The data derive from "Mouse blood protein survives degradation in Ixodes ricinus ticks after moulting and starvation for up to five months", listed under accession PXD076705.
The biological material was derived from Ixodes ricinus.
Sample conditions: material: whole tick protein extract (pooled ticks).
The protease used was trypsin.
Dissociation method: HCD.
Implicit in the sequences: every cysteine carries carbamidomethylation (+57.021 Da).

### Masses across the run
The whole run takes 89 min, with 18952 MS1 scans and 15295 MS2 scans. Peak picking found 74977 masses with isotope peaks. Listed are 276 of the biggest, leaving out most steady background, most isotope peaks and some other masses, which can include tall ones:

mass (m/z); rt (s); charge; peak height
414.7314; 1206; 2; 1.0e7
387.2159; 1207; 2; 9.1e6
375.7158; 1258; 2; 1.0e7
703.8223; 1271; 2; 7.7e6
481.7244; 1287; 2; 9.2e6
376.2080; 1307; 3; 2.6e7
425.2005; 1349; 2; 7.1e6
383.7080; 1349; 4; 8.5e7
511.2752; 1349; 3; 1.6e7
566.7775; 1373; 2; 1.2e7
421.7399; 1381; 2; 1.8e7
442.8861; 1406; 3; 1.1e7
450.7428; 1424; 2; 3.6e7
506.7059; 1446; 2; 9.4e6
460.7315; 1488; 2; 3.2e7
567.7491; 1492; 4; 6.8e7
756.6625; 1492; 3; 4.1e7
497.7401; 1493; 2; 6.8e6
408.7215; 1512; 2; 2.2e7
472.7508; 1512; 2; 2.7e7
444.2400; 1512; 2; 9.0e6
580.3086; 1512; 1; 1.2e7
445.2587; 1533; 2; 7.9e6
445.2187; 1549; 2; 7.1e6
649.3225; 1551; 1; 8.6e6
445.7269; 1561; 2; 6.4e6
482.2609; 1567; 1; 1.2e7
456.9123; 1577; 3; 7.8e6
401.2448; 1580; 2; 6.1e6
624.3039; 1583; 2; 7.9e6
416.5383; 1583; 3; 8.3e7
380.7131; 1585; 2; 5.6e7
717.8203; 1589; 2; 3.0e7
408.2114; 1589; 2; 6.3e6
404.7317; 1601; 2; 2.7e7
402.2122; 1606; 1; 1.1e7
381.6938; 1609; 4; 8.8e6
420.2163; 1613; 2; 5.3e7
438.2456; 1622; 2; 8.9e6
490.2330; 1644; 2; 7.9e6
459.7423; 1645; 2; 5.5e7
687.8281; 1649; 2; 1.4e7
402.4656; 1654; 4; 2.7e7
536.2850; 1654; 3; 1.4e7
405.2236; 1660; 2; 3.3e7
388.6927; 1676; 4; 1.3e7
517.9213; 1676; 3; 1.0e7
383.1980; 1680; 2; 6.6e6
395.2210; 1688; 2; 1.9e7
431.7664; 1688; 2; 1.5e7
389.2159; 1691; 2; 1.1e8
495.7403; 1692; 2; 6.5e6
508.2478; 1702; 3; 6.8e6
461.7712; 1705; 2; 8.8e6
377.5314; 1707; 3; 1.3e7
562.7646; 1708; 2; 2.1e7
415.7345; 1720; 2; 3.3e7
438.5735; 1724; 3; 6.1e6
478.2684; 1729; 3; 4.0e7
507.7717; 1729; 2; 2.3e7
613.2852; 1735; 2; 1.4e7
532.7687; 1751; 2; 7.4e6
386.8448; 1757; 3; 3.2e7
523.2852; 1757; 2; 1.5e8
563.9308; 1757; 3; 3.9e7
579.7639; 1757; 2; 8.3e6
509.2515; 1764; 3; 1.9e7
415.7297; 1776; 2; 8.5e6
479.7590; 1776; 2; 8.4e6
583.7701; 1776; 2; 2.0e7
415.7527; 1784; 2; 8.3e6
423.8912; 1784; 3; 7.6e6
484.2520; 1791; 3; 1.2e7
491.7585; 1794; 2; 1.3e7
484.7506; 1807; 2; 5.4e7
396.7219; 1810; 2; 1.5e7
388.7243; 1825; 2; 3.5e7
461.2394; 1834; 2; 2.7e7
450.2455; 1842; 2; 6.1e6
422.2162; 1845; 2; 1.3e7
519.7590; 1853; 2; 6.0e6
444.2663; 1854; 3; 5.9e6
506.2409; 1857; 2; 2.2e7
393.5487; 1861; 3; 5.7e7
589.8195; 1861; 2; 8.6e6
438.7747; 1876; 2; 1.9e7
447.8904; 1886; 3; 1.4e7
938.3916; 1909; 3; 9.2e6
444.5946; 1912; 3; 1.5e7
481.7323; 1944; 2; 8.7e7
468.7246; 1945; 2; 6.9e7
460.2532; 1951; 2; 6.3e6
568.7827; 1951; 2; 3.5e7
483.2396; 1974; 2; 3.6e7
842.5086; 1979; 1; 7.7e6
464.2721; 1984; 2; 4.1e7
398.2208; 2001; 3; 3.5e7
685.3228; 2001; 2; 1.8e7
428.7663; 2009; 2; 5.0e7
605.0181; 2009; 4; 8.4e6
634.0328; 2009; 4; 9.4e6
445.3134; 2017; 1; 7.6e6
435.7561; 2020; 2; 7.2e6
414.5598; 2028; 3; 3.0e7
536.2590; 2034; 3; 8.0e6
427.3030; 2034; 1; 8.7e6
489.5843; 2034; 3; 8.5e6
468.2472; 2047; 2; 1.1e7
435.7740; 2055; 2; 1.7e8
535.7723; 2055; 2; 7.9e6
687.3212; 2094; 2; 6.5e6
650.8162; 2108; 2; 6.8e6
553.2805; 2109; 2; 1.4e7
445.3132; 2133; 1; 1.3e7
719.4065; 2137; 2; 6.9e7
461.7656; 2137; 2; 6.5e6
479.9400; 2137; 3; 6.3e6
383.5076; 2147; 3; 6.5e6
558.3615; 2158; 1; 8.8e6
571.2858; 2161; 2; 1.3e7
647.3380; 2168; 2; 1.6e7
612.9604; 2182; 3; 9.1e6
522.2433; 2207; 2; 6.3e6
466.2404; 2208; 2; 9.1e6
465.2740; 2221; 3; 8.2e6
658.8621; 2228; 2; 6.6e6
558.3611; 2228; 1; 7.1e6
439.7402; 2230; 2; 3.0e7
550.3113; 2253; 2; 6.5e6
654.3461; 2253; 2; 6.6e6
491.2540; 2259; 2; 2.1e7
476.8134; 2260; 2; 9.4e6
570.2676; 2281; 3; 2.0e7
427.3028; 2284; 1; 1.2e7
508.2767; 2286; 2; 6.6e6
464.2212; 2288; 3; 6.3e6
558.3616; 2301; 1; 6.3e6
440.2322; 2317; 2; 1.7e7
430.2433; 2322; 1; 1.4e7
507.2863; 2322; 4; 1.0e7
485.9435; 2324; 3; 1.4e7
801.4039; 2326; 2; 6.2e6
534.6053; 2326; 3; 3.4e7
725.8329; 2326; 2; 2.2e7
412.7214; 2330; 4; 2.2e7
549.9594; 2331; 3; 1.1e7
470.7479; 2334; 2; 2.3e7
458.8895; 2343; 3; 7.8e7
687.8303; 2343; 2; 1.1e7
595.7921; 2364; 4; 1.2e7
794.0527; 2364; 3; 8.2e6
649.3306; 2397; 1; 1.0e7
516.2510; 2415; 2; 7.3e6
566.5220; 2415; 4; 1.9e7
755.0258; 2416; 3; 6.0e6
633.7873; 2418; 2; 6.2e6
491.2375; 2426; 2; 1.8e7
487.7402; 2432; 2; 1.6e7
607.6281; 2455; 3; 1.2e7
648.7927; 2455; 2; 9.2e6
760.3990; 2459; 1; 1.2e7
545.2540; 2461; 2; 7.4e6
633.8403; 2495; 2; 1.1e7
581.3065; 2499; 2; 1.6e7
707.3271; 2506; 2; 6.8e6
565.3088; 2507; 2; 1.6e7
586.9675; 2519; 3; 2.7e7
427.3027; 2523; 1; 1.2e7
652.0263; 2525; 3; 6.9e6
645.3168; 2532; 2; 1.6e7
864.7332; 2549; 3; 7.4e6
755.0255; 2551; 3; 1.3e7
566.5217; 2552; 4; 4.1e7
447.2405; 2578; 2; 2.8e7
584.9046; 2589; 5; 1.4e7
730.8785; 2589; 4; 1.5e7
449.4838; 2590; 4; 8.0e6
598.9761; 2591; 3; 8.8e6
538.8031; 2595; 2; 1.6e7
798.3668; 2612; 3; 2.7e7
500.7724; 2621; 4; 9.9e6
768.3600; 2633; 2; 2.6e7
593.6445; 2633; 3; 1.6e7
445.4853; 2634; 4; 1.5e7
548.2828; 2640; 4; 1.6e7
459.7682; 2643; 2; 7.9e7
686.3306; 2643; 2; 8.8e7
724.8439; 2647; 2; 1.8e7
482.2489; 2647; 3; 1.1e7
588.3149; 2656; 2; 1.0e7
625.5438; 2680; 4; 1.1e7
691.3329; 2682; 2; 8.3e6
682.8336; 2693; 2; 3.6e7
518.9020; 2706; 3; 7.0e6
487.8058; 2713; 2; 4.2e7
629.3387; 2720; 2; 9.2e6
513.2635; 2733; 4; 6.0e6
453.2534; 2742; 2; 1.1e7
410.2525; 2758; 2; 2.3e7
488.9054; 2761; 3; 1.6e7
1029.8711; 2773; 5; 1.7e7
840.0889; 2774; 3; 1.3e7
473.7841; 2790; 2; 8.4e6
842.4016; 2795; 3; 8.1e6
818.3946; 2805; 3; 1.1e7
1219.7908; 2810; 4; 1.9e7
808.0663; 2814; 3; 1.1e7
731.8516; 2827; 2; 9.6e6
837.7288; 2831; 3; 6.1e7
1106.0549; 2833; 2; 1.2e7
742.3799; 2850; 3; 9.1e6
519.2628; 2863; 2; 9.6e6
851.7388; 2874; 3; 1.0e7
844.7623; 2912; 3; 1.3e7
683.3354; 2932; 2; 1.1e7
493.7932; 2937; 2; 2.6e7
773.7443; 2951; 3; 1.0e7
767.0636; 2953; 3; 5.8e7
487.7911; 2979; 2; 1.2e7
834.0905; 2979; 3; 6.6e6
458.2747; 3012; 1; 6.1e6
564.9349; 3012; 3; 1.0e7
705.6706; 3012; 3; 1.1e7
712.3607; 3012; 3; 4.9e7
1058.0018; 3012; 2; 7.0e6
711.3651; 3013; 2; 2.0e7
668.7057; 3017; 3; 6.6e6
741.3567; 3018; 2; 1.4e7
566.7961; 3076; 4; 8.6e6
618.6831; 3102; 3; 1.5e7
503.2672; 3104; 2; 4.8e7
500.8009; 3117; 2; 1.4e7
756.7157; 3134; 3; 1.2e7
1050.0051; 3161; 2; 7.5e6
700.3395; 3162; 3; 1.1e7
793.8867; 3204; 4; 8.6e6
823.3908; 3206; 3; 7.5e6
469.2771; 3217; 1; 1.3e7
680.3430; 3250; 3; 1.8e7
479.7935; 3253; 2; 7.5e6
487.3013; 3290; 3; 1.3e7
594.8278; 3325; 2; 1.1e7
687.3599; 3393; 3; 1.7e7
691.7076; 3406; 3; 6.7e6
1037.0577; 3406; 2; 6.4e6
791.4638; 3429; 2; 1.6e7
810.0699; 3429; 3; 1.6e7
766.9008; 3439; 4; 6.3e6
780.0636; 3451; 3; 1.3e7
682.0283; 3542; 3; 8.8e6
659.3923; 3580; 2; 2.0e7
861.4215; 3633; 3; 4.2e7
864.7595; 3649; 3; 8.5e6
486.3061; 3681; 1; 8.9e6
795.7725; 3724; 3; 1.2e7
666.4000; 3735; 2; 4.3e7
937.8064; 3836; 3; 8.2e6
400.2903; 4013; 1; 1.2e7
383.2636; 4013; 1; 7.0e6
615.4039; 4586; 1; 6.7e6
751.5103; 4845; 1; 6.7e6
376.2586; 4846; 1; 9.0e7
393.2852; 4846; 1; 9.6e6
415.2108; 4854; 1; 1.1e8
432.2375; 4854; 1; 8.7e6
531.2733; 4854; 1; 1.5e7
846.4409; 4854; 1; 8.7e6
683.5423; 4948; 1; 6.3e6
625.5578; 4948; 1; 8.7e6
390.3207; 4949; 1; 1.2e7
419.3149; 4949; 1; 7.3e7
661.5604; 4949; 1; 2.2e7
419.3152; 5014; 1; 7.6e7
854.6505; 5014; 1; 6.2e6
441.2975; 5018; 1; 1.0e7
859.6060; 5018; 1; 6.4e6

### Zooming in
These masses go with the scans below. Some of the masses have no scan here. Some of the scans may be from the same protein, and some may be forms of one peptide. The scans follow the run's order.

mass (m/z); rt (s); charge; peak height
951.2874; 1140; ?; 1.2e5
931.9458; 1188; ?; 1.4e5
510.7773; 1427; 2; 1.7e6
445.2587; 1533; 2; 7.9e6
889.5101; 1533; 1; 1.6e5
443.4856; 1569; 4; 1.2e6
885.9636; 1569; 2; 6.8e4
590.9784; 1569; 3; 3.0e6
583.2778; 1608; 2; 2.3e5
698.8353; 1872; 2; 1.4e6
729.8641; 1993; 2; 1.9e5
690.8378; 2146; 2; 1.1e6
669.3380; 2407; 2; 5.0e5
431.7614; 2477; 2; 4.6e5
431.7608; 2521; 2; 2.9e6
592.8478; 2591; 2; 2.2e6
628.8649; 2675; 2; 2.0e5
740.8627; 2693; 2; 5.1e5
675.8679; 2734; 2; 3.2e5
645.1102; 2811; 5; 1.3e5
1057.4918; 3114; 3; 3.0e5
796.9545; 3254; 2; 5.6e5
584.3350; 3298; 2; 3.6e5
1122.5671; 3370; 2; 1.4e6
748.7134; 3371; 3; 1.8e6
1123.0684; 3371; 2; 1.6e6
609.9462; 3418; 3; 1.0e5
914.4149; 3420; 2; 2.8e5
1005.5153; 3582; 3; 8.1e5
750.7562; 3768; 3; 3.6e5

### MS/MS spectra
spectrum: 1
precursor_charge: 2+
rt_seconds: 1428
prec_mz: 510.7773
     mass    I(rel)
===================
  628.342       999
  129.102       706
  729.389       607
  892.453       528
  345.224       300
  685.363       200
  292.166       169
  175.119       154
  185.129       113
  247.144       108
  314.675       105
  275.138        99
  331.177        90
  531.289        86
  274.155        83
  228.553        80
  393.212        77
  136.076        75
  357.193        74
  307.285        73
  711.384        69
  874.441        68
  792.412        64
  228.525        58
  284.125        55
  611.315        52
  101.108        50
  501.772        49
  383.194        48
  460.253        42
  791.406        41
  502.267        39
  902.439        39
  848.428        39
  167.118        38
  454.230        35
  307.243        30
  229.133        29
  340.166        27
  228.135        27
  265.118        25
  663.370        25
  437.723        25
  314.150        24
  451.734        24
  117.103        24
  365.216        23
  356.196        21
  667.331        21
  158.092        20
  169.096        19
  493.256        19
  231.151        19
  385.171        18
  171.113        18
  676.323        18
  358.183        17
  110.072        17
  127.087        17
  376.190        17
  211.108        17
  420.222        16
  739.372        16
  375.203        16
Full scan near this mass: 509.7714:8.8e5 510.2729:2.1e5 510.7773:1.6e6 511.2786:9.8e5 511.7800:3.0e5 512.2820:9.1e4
Assignment: KYTPADVAR
Probability correct: 0.99
From: Fructose-bisphosphate aldolase (A0A0K8RL54)
Peak labels: y1 = 175.119, y3 = 345.224, y4 = 460.253, y5 = 531.289, y6 = 628.342, y6++ = 314.675, y7 = 729.389, y8 = 892.453, b2 = 292.166, b3 = 393.212, y1-NH3 = 158.092, y2-NH3 = 229.133, y6-NH3 = 611.315, y7-H2O = 711.384, y7-H2O++ = 356.196, y8-H2O = 874.441, y8-H2O++ = 437.723, b2-H2O = 274.155, b2-NH3 = 275.138, b3-H2O = 375.203, b3-NH3 = 376.190, a1 = 101.108, a3 = 365.216, prec-H2O++ = 501.772, prec-NH3++ = 502.267, internal PA = 169.096, internal VA = 171.113, internal YT = 265.118, internal PAD = 284.125, internal PADV = 383.194, internal TPAD = 385.171, internal PADVA = 454.230, imm(Y) = 136.076

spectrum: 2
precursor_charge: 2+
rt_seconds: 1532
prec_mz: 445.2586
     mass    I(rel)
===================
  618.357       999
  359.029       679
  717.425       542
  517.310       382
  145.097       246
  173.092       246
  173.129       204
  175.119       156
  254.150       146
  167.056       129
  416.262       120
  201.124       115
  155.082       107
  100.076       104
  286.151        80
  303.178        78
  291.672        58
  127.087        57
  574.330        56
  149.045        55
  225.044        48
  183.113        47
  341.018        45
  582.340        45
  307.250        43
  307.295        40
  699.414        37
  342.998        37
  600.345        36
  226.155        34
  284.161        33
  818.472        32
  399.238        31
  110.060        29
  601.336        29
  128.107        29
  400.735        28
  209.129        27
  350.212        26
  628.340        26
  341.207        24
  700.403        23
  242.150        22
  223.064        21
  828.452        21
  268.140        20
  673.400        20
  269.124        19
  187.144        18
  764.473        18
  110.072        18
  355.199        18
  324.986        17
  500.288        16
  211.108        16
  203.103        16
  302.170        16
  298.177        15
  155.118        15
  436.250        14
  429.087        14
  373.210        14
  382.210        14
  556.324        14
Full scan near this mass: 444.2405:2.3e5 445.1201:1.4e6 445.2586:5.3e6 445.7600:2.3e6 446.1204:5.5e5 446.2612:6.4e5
Assignment: ATVTTLQR
Probability correct: 0.99
From: Fructose-bisphosphate aldolase (A0A0K8RL54)
Peak labels: y1 = 175.119, y2 = 303.178, y3 = 416.262, y4 = 517.310, y5 = 618.357, y6 = 717.425, y7 = 818.472, b2 = 173.092, b4 = 373.210, y2-NH3 = 286.151, y3-NH3 = 399.238, y4-NH3 = 500.288, y5-H2O = 600.345, y5-NH3 = 601.336, y6-H2O = 699.414, y6-NH3 = 700.403, y6-H2O++ = 350.212, y7-H2O++ = 400.735, b2-H2O = 155.082, b3-H2O = 254.150, b4-H2O = 355.199, a2 = 145.097, prec-H2O++ = 436.250, internal TV-CO = 173.129, internal TV-H2O = 183.113, internal TV = 201.124, internal TT = 203.103, internal LQ = 242.150, internal TVT-H2O = 284.161, internal TVT = 302.170

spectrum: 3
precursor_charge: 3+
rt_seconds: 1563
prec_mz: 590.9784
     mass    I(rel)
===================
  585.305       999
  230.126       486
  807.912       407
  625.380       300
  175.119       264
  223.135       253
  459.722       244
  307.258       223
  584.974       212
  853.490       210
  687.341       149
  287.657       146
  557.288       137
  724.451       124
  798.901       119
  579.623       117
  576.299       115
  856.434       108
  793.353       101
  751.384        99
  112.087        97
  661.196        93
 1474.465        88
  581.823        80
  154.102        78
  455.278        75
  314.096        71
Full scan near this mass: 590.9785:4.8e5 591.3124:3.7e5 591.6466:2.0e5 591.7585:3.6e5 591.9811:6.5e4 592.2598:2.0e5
Assignment: RLQGIGVENTEENRR
Probability correct: 0.99
From: Fructose-bisphosphate aldolase (A0A0K8RL54)
Peak labels: y1 = 175.119, y3++ = 223.135, y4++ = 287.657, y7++ = 459.722, y12++ = 687.341, y13++ = 751.384, y14++ = 807.912, b4 = 455.278, b6 = 625.380, b7 = 724.451, b8 = 853.490, b14++ = 798.901, y4-NH3 = 557.288, prec-H2O+++ = 584.974, prec-NH3+++ = 585.305, imm(R-NH3) = 112.087

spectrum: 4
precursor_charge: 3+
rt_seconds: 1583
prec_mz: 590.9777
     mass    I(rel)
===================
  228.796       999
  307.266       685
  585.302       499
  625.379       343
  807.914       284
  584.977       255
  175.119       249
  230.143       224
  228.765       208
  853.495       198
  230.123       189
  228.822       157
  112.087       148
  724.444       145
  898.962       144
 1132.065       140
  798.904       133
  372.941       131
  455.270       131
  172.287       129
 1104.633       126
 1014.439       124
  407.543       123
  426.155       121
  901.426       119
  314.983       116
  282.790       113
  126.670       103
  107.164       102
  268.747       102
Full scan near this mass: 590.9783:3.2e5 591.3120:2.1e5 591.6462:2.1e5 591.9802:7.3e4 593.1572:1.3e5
Same precursor as scan 3 and at about the same time. Shared peaks include that scan's b4, b6, b7, b8, b14++, y1 and y14++.
Assignment: RLQGIGVENTEENRR
Probability correct: 0.90
From: Fructose-bisphosphate aldolase (A0A0K8RL54)
Peak labels: y1 = 175.119, y14++ = 807.914, b4 = 455.270, b6 = 625.379, b7 = 724.444, b8 = 853.495, b14++ = 798.904, y7-NH3 = 901.426, prec-H2O+++ = 584.977, prec-NH3+++ = 585.302, imm(R-NH3) = 112.087

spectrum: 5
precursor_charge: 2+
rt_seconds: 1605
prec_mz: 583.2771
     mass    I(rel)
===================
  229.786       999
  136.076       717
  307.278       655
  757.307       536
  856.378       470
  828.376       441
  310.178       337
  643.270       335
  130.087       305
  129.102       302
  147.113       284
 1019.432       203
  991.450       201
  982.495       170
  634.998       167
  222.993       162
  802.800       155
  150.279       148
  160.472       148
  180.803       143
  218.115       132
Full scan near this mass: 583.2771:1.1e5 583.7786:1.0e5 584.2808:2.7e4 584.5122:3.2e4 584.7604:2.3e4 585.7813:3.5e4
Assignment: [Acetyl]-AEREDNVYK
Probability correct: 0.98
From: 14-3-3 protein epsilon (A0A131Y0H7)
Peak labels: y1 = 147.113, y2 = 310.178, b5 = 643.270, b6 = 757.307, b7 = 856.378, b8 = 1019.432, y1-H2O = 129.102, y1-NH3 = 130.087, a8 = 991.450, imm(Y) = 136.076

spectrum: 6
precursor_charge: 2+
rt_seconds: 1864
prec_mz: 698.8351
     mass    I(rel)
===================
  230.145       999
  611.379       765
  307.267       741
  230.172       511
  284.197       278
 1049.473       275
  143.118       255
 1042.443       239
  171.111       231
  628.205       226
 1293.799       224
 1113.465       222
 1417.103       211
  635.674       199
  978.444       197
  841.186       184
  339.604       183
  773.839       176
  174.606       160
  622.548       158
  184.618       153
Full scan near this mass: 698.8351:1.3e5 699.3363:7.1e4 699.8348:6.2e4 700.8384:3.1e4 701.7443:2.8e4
Assignment: GILAADESTSTM[Oxidation]GK
Probability correct: 0.60
From: Fructose-bisphosphate aldolase (A0A0K8RL54), if the peptide is right
Peak labels: y10 = 1042.443, y11 = 1113.465, b2 = 171.111, b3 = 284.197, y10-CH4SO = 978.444, y11-CH4SO = 1049.473, a2 = 143.118

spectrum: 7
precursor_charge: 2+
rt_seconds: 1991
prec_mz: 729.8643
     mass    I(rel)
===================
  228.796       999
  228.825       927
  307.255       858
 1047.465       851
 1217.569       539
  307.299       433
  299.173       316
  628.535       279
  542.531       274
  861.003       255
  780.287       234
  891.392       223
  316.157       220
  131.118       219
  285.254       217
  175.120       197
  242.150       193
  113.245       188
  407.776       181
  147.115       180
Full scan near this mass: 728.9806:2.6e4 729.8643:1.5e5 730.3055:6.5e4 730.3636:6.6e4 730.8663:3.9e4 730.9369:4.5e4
Assignment: LQGIGVENTEENR
Probability correct: 0.90
From: Fructose-bisphosphate aldolase (A0A0K8RL54)
Peak labels: y1 = 175.120, y7 = 891.392, y9 = 1047.465, y11 = 1217.569, b2 = 242.150, b3 = 299.173

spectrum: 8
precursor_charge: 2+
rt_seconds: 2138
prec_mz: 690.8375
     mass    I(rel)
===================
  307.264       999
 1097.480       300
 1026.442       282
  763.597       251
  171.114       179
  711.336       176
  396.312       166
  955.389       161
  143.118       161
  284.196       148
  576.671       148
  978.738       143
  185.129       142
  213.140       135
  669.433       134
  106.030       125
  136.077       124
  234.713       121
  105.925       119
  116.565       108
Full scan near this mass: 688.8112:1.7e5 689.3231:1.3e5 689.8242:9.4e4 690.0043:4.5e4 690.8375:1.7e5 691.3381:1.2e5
Assignment: GILAADESTSTMGK
Probability correct: 0.90
From: Fructose-bisphosphate aldolase (A0A0K8RL54)
Peak labels: y7 = 711.336, y10 = 1026.442, y11 = 1097.480, b2 = 171.114, b3 = 284.196, a2 = 143.118

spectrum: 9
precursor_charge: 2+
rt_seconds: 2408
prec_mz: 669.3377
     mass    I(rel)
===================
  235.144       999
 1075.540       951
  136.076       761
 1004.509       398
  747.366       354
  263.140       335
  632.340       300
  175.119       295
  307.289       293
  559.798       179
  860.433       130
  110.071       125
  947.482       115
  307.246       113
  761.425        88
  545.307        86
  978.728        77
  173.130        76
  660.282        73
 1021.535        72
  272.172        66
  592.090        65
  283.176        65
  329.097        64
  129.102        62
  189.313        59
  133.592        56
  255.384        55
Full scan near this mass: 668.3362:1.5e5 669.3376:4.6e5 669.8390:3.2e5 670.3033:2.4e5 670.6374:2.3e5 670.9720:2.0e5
Assignment: YVAGSIDSLAADR
Probability correct: 0.99
From: Fructose-bisphosphate aldolase (A0A0K8RL54)
Peak labels: y1 = 175.119, y5 = 545.307, y6 = 632.340, y7 = 747.366, y9 = 947.482, y10 = 1004.509, y11 = 1075.540, b2 = 263.140, a2 = 235.144, imm(Y) = 136.076

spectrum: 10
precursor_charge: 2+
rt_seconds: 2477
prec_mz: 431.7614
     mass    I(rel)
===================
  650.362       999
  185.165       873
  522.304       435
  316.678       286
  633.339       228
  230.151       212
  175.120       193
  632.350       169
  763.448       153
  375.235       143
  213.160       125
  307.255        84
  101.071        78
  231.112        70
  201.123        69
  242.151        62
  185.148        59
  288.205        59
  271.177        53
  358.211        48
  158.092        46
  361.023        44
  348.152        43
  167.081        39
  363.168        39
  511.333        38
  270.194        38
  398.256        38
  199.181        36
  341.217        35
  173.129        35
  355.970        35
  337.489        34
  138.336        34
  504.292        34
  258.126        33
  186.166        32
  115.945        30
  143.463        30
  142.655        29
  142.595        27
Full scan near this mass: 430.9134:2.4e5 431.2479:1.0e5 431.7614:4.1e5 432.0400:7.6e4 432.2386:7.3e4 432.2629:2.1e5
Assignment: VLQFSLR
Probability correct: 0.98
From: Putative secreted protein (A0A147BML1)
Peak labels: y1 = 175.120, y2 = 288.205, y3 = 375.235, y4 = 522.304, y5 = 650.362, y6 = 763.448, b2 = 213.160, b3 = 341.217, y1-NH3 = 158.092, y2-H2O = 270.194, y2-NH3 = 271.177, y3-NH3 = 358.211, y4-H2O = 504.292, y5-H2O = 632.350, y5-NH3 = 633.339, y5-H2O++ = 316.678, a2 = 185.165, internal SL-CO = 173.129, internal SL = 201.123, internal LQ = 242.151, internal QFS = 363.168, imm(Q) = 101.071

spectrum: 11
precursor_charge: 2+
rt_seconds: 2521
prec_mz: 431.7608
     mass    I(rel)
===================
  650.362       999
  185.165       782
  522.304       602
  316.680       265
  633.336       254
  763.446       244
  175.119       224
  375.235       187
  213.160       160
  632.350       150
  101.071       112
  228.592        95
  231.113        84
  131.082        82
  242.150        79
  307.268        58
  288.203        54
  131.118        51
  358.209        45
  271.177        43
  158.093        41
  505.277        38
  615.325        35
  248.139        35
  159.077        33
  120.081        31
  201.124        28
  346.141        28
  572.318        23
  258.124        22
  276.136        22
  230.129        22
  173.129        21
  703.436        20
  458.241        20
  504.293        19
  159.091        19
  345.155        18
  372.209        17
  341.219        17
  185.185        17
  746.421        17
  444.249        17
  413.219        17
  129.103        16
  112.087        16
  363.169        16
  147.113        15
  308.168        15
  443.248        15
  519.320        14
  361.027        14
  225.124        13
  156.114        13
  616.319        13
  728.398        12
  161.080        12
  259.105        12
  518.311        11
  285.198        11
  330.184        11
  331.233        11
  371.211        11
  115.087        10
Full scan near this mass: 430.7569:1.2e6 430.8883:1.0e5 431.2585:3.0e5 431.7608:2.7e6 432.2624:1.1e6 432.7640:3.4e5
Same precursor as scan 10. Recurring here: that scan's b2, b3, y1, y2, y3, y4, y5 and y6.
Assignment: VLQFSLR
Probability correct: 0.98
From: Putative secreted protein (A0A147BML1)
Peak labels: y1 = 175.119, y2 = 288.203, y3 = 375.235, y4 = 522.304, y5 = 650.362, y6 = 763.446, b2 = 213.160, b3 = 341.219, y1-NH3 = 158.093, y2-NH3 = 271.177, y3-NH3 = 358.209, y4-H2O = 504.293, y4-NH3 = 505.277, y5-H2O = 632.350, y5-NH3 = 633.336, y5-H2O++ = 316.680, y6-NH3 = 746.421, a2 = 185.165, internal SL-CO = 173.129, internal SL = 201.124, internal LQ = 242.150, internal QF-CO = 248.139, internal QF = 276.136, internal QFS-H2O = 345.155, internal QFS = 363.169, imm(Q) = 101.071, imm(R-NH3) = 112.087, imm(F) = 120.081

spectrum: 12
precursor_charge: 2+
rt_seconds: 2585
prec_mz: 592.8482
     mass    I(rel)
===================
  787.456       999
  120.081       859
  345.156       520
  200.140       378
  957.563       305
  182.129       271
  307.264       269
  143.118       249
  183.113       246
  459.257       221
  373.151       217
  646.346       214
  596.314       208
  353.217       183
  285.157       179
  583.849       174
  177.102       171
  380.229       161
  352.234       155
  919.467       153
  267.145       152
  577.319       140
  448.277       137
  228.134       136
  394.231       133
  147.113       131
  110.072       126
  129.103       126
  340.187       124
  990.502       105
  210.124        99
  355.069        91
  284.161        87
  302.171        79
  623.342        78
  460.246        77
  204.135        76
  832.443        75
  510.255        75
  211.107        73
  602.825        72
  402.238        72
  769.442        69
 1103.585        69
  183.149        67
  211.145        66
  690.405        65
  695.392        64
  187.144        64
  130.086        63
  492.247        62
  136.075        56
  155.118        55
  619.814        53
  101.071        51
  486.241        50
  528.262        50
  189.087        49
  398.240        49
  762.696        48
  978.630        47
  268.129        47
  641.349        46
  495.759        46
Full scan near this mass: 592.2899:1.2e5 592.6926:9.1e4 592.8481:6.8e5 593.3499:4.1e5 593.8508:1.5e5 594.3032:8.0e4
Assignment: QVGIPLESTLK
Probability correct: 0.99
From: Putative secreted protein (A0A147BML1)
Peak labels: y1 = 147.113, y4 = 448.277, y5 = 577.319, y6 = 690.405, y7 = 787.456, y7++ = 394.231, y9 = 957.563, b2 = 228.134, b3 = 285.157, b4 = 398.240, y1-H2O = 129.103, y1-NH3 = 130.086, y7-H2O = 769.442, b2-H2O = 210.124, b2-NH3 = 211.107, b3-H2O = 267.145, b3-NH3 = 268.129, b4-H2O = 380.229, a1 = 101.071, a2 = 200.140, prec-H2O++ = 583.849, internal STL-H2O = 284.161, internal STL = 302.171, internal PLE = 340.187, internal PLEST = 528.262, internal PLESTL = 641.349

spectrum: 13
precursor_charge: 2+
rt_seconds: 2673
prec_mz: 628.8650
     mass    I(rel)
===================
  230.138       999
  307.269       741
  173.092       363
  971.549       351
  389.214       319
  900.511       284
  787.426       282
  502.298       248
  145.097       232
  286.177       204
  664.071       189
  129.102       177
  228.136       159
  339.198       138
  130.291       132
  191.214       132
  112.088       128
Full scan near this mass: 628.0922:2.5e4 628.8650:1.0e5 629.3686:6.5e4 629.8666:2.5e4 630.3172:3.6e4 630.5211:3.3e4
Assignment: TAIAIDGIINQK
Probability correct: 0.99
From: ATP synthase subunit alpha (A0A0K8R3H6)
Peak labels: y3 = 389.214, y4 = 502.298, y7 = 787.426, y8 = 900.511, y9 = 971.549, b2 = 173.092, b3 = 286.177, y1-H2O = 129.102, b4-H2O = 339.198, a2 = 145.097, internal IN = 228.136

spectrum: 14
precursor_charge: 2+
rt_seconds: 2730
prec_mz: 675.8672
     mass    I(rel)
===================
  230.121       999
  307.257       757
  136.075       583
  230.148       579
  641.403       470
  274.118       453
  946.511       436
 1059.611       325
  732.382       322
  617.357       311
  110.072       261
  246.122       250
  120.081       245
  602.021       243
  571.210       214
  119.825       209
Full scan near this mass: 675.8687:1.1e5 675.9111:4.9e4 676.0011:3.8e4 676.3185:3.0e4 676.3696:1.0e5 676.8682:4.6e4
Assignment: QYITIDGLGSGVK
Probability correct: 0.90
From: Putative secreted protein (A0A147BML1)
Peak labels: y7 = 617.357, y8 = 732.382, y10 = 946.511, y11 = 1059.611, b2-H2O = 274.118, imm(Y) = 136.075

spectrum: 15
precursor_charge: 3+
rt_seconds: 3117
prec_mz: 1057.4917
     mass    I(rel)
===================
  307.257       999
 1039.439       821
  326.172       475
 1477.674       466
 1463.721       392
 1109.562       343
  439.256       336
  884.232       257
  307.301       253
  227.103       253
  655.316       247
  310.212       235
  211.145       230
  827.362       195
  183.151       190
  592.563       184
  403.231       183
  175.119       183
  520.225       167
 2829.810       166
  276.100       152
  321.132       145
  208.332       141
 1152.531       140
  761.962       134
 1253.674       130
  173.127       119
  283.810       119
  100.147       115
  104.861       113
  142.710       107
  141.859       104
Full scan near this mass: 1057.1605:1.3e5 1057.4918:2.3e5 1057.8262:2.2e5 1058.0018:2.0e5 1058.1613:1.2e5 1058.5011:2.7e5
Assignment: YASCCQQSGIVPIVEPEVLPDGDHDLDR isolated at M+1
Probability correct: 0.90
From: Fructose-bisphosphate aldolase (A0A0K8RL54)
Peak labels: y1 = 175.119, y3 = 403.231, y5 = 655.316, y7 = 827.362, y9 = 1039.439, y9++ = 520.225, y10 = 1152.531, y13 = 1477.674, internal IVP = 310.212, internal VEP = 326.172, internal PIVE = 439.256

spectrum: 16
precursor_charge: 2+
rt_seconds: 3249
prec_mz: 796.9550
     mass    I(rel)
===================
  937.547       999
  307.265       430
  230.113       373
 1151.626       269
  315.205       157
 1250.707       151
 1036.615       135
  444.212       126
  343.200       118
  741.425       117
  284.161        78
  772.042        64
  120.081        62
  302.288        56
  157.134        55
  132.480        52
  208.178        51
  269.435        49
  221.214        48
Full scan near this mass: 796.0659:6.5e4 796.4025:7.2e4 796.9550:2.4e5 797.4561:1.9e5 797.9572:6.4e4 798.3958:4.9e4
Assignment: TGAIVDVPVGPELLGR
Probability correct: 0.90
From: ATP synthase subunit alpha (A0A0K8R3H6)
Peak labels: y7 = 741.425, y9 = 937.547, y10 = 1036.615, y11 = 1151.626, y12 = 1250.707, b3 = 230.113, b4 = 343.200, a4 = 315.205

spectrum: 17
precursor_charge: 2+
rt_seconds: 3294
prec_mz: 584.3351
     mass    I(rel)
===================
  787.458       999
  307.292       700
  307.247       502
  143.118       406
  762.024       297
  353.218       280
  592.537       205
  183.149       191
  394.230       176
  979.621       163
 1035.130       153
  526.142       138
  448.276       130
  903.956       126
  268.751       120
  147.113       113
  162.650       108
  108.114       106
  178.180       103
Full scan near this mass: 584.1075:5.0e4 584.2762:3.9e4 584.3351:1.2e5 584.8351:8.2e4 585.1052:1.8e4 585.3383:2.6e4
Compared with scan 12, this peptide measures about 17.03 Da lighter. Shared peaks include that scan's y1, y4, y7 and y7++.
Assignment: [Gln->pyro-Glu]-QVGIPLESTLK
Probability correct: 0.90
From: Putative secreted protein (A0A147BML1)
Peak labels: y1 = 147.113, y4 = 448.276, y7 = 787.458, y7++ = 394.230

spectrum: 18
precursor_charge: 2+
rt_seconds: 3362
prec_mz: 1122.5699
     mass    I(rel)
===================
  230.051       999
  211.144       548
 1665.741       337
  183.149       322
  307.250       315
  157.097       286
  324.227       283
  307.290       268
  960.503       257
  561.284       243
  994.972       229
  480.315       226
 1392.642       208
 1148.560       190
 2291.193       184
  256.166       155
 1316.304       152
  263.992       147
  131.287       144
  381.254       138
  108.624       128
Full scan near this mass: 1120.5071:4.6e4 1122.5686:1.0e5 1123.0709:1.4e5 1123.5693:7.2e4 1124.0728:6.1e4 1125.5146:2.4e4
Assignment: GVVPLLGTDDESTTQGLDDLAK
Probability correct: 0.90
From: Fructose-bisphosphate aldolase (A0A0K8RL54)
Peak labels: y5 = 561.284, y9 = 960.503, y11 = 1148.560, y13 = 1392.642, y16 = 1665.741, y19++ = 994.972, b2 = 157.097, b3 = 256.166, internal PLL = 324.227

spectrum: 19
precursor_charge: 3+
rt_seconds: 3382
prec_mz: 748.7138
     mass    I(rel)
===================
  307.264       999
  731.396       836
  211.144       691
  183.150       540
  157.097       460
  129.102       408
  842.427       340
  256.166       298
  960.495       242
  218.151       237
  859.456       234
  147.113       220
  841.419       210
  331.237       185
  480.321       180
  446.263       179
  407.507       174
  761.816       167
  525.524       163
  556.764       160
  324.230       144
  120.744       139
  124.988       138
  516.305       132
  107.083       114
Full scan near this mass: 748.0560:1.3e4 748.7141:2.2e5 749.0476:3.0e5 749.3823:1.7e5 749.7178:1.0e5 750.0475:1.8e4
Same neutral mass as scan 18, in a different charge state and at about the same time. The peaks in common include scan 18's b2, b3 and y9.
Assignment: GVVPLLGTDDESTTQGLDDLAK
Probability correct: 0.90
From: Fructose-bisphosphate aldolase (A0A0K8RL54)
Peak labels: y1 = 147.113, y2 = 218.151, y3 = 331.237, y4 = 446.263, y7 = 731.396, y8 = 859.456, y9 = 960.495, b2 = 157.097, b3 = 256.166, y8-NH3 = 842.427, a2 = 129.102, internal PL-CO = 183.150, internal PL = 211.144, internal PLL = 324.230

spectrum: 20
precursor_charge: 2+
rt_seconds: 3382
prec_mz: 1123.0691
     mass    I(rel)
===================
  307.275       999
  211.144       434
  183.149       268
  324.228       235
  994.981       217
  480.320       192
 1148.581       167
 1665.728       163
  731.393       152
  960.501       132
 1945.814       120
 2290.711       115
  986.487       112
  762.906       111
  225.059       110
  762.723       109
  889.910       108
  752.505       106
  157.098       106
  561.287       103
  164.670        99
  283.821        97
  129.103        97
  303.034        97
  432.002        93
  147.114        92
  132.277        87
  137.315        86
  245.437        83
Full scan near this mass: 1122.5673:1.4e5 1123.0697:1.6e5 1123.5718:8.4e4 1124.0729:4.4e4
Assignment: GVVPLLGTDDESTTQGLDDLAK isolated at M+1
Probability correct: 0.90
From: Fructose-bisphosphate aldolase (A0A0K8RL54)
Peak labels: y1 = 147.114, y5 = 561.287, y7 = 731.393, y9 = 960.501, y11 = 1148.581, y16 = 1665.728, y17++ = 889.910, y19++ = 994.981, b2 = 157.098, y19-NH3++ = 986.487, a2 = 129.103, internal PLL = 324.228

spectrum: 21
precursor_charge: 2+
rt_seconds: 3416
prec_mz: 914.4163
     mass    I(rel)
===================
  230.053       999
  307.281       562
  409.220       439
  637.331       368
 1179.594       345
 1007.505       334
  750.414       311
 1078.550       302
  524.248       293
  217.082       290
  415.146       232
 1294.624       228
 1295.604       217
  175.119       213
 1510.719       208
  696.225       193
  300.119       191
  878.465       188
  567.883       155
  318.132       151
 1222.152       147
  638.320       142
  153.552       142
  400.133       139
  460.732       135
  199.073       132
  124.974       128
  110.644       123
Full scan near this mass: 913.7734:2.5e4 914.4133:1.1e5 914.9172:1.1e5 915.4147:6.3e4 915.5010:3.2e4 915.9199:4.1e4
Assignment: ESTDTDTAEQIIDSFR
Probability correct: 0.99
From: F-actin cross-linking protein (V5HLX2)
Peak labels: y1 = 175.119, y3 = 409.220, y4 = 524.248, y5 = 637.331, y6 = 750.414, y7 = 878.465, y8 = 1007.505, y9 = 1078.550, y10 = 1179.594, y11 = 1294.624, y13 = 1510.719, b2 = 217.082, b3 = 318.132, b2-H2O = 199.073, b3-H2O = 300.119, b4-H2O = 415.146

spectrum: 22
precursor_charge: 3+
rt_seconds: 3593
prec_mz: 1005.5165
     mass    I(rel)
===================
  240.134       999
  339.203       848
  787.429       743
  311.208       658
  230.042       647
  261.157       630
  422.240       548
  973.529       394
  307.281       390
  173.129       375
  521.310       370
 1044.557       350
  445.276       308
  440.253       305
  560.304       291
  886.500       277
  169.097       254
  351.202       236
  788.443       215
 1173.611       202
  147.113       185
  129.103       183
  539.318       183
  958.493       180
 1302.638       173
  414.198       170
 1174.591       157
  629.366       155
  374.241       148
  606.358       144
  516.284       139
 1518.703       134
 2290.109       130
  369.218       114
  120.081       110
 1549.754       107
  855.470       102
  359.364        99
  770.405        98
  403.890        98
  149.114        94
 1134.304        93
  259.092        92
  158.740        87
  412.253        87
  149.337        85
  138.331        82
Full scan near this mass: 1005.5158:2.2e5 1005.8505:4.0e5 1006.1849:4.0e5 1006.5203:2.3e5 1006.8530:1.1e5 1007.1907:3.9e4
Assignment: TVPAAVPGITFLSGGQSEEEASVNLDAINK
Probability correct: 0.99
From: Fructose-bisphosphate aldolase (A0A0K8RL54)
Peak labels: y1 = 147.113, y2 = 261.157, y3 = 374.241, y4 = 445.276, y5 = 560.304, y7 = 787.429, y8 = 886.500, y9 = 973.529, y10 = 1044.557, y11 = 1173.611, y12 = 1302.638, y14 = 1518.703, b4 = 369.218, b5 = 440.253, b6 = 539.318, y1-H2O = 129.103, y7-NH3 = 770.405, b4-H2O = 351.202, b5-H2O = 422.240, b6-H2O = 521.310, a2 = 173.129, a5 = 412.253, internal PA = 169.097, internal PAA = 240.134, internal EE = 259.092, internal VPAA = 339.203, internal NLDA = 414.198, internal PGITF = 516.284, internal PGITFL = 629.366, imm(F) = 120.081

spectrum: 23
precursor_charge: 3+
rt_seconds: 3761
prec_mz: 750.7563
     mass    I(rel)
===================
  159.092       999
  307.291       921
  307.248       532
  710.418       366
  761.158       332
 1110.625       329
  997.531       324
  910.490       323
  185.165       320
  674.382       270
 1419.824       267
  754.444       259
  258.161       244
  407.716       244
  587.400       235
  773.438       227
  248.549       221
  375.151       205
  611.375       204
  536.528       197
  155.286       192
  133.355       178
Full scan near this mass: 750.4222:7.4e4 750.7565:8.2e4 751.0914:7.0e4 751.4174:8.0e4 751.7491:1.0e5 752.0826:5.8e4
Assignment: VLWVNMSPIVISHVLVDTAR isolated at M+1
Probability correct: 0.90
From: Putative secreted protein (A0A147BML1)
Peak labels: y6 = 674.382, y7 = 773.438, y9 = 997.531, y10 = 1110.625, y13 = 1419.824, y13++ = 710.418, a2 = 185.165, imm(W) = 159.092

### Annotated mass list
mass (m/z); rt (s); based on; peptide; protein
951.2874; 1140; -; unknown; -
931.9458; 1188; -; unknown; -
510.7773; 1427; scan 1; KYTPADVAR; Fructose-bisphosphate aldolase (A0A0K8RL54)
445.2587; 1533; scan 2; ATVTTLQR; Fructose-bisphosphate aldolase (A0A0K8RL54)
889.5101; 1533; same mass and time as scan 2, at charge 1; ATVTTLQR; Fructose-bisphosphate aldolase (A0A0K8RL54)
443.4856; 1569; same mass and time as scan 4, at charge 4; RLQGIGVENTEENRR; Fructose-bisphosphate aldolase (A0A0K8RL54)
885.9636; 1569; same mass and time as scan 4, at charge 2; RLQGIGVENTEENRR; Fructose-bisphosphate aldolase (A0A0K8RL54)
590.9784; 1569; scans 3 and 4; RLQGIGVENTEENRR; Fructose-bisphosphate aldolase (A0A0K8RL54)
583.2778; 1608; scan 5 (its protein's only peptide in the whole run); [Acetyl]-AEREDNVYK; 14-3-3 protein epsilon (A0A131Y0H7) (rests on one peptide)
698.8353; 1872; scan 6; GILAADESTSTM[Oxidation]GK (uncertain); Fructose-bisphosphate aldolase (A0A0K8RL54), if the peptide is right
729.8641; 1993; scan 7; LQGIGVENTEENR; Fructose-bisphosphate aldolase (A0A0K8RL54)
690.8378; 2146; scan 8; GILAADESTSTMGK; Fructose-bisphosphate aldolase (A0A0K8RL54)
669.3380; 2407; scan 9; YVAGSIDSLAADR; Fructose-bisphosphate aldolase (A0A0K8RL54)
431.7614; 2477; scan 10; VLQFSLR; Putative secreted protein (A0A147BML1)
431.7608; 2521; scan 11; VLQFSLR; Putative secreted protein (A0A147BML1)
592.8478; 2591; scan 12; QVGIPLESTLK; Putative secreted protein (A0A147BML1)
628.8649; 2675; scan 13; TAIAIDGIINQK; ATP synthase subunit alpha (A0A0K8R3H6)
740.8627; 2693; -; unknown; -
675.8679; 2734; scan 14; QYITIDGLGSGVK; Putative secreted protein (A0A147BML1)
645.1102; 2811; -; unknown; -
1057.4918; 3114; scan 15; YASCCQQSGIVPIVEPEVLPDGDHDLDR isolated at M+1; Fructose-bisphosphate aldolase (A0A0K8RL54)
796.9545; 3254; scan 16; TGAIVDVPVGPELLGR; ATP synthase subunit alpha (A0A0K8R3H6)
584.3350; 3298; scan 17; [Gln->pyro-Glu]-QVGIPLESTLK; Putative secreted protein (A0A147BML1)
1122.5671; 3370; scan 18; GVVPLLGTDDESTTQGLDDLAK; Fructose-bisphosphate aldolase (A0A0K8RL54)
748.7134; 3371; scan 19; GVVPLLGTDDESTTQGLDDLAK; Fructose-bisphosphate aldolase (A0A0K8RL54)
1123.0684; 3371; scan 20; GVVPLLGTDDESTTQGLDDLAK isolated at M+1; Fructose-bisphosphate aldolase (A0A0K8RL54)
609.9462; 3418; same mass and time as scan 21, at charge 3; ESTDTDTAEQIIDSFR; F-actin cross-linking protein (V5HLX2)
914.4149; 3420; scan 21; ESTDTDTAEQIIDSFR; F-actin cross-linking protein (V5HLX2)
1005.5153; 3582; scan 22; TVPAAVPGITFLSGGQSEEEASVNLDAINK; Fructose-bisphosphate aldolase (A0A0K8RL54)
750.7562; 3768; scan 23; VLWVNMSPIVISHVLVDTAR isolated at M+1; Putative secreted protein (A0A147BML1)

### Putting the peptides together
- Scans 1, 2, 3, 4, 7, 8, 9, 15, 18, 19, 20 and 22: 9 peptides of Fructose-bisphosphate aldolase (A0A0K8RL54). These scans cover residues 29-57, 112-133, 174-201, 243-289 and 343-355 of its 364 residues. Scan 6 may belong here too.
- Scans 10, 11, 12, 14, 17 and 23: 4 peptides of Putative secreted protein (A0A147BML1). These scans cover residues 97-103, 161-173 and 189-219 of its 225 residues.
- Scans 13 and 16: 2 peptides of ATP synthase subunit alpha (A0A0K8R3H6). These scans cover residues 136-151 and 221-232 of its 555 residues.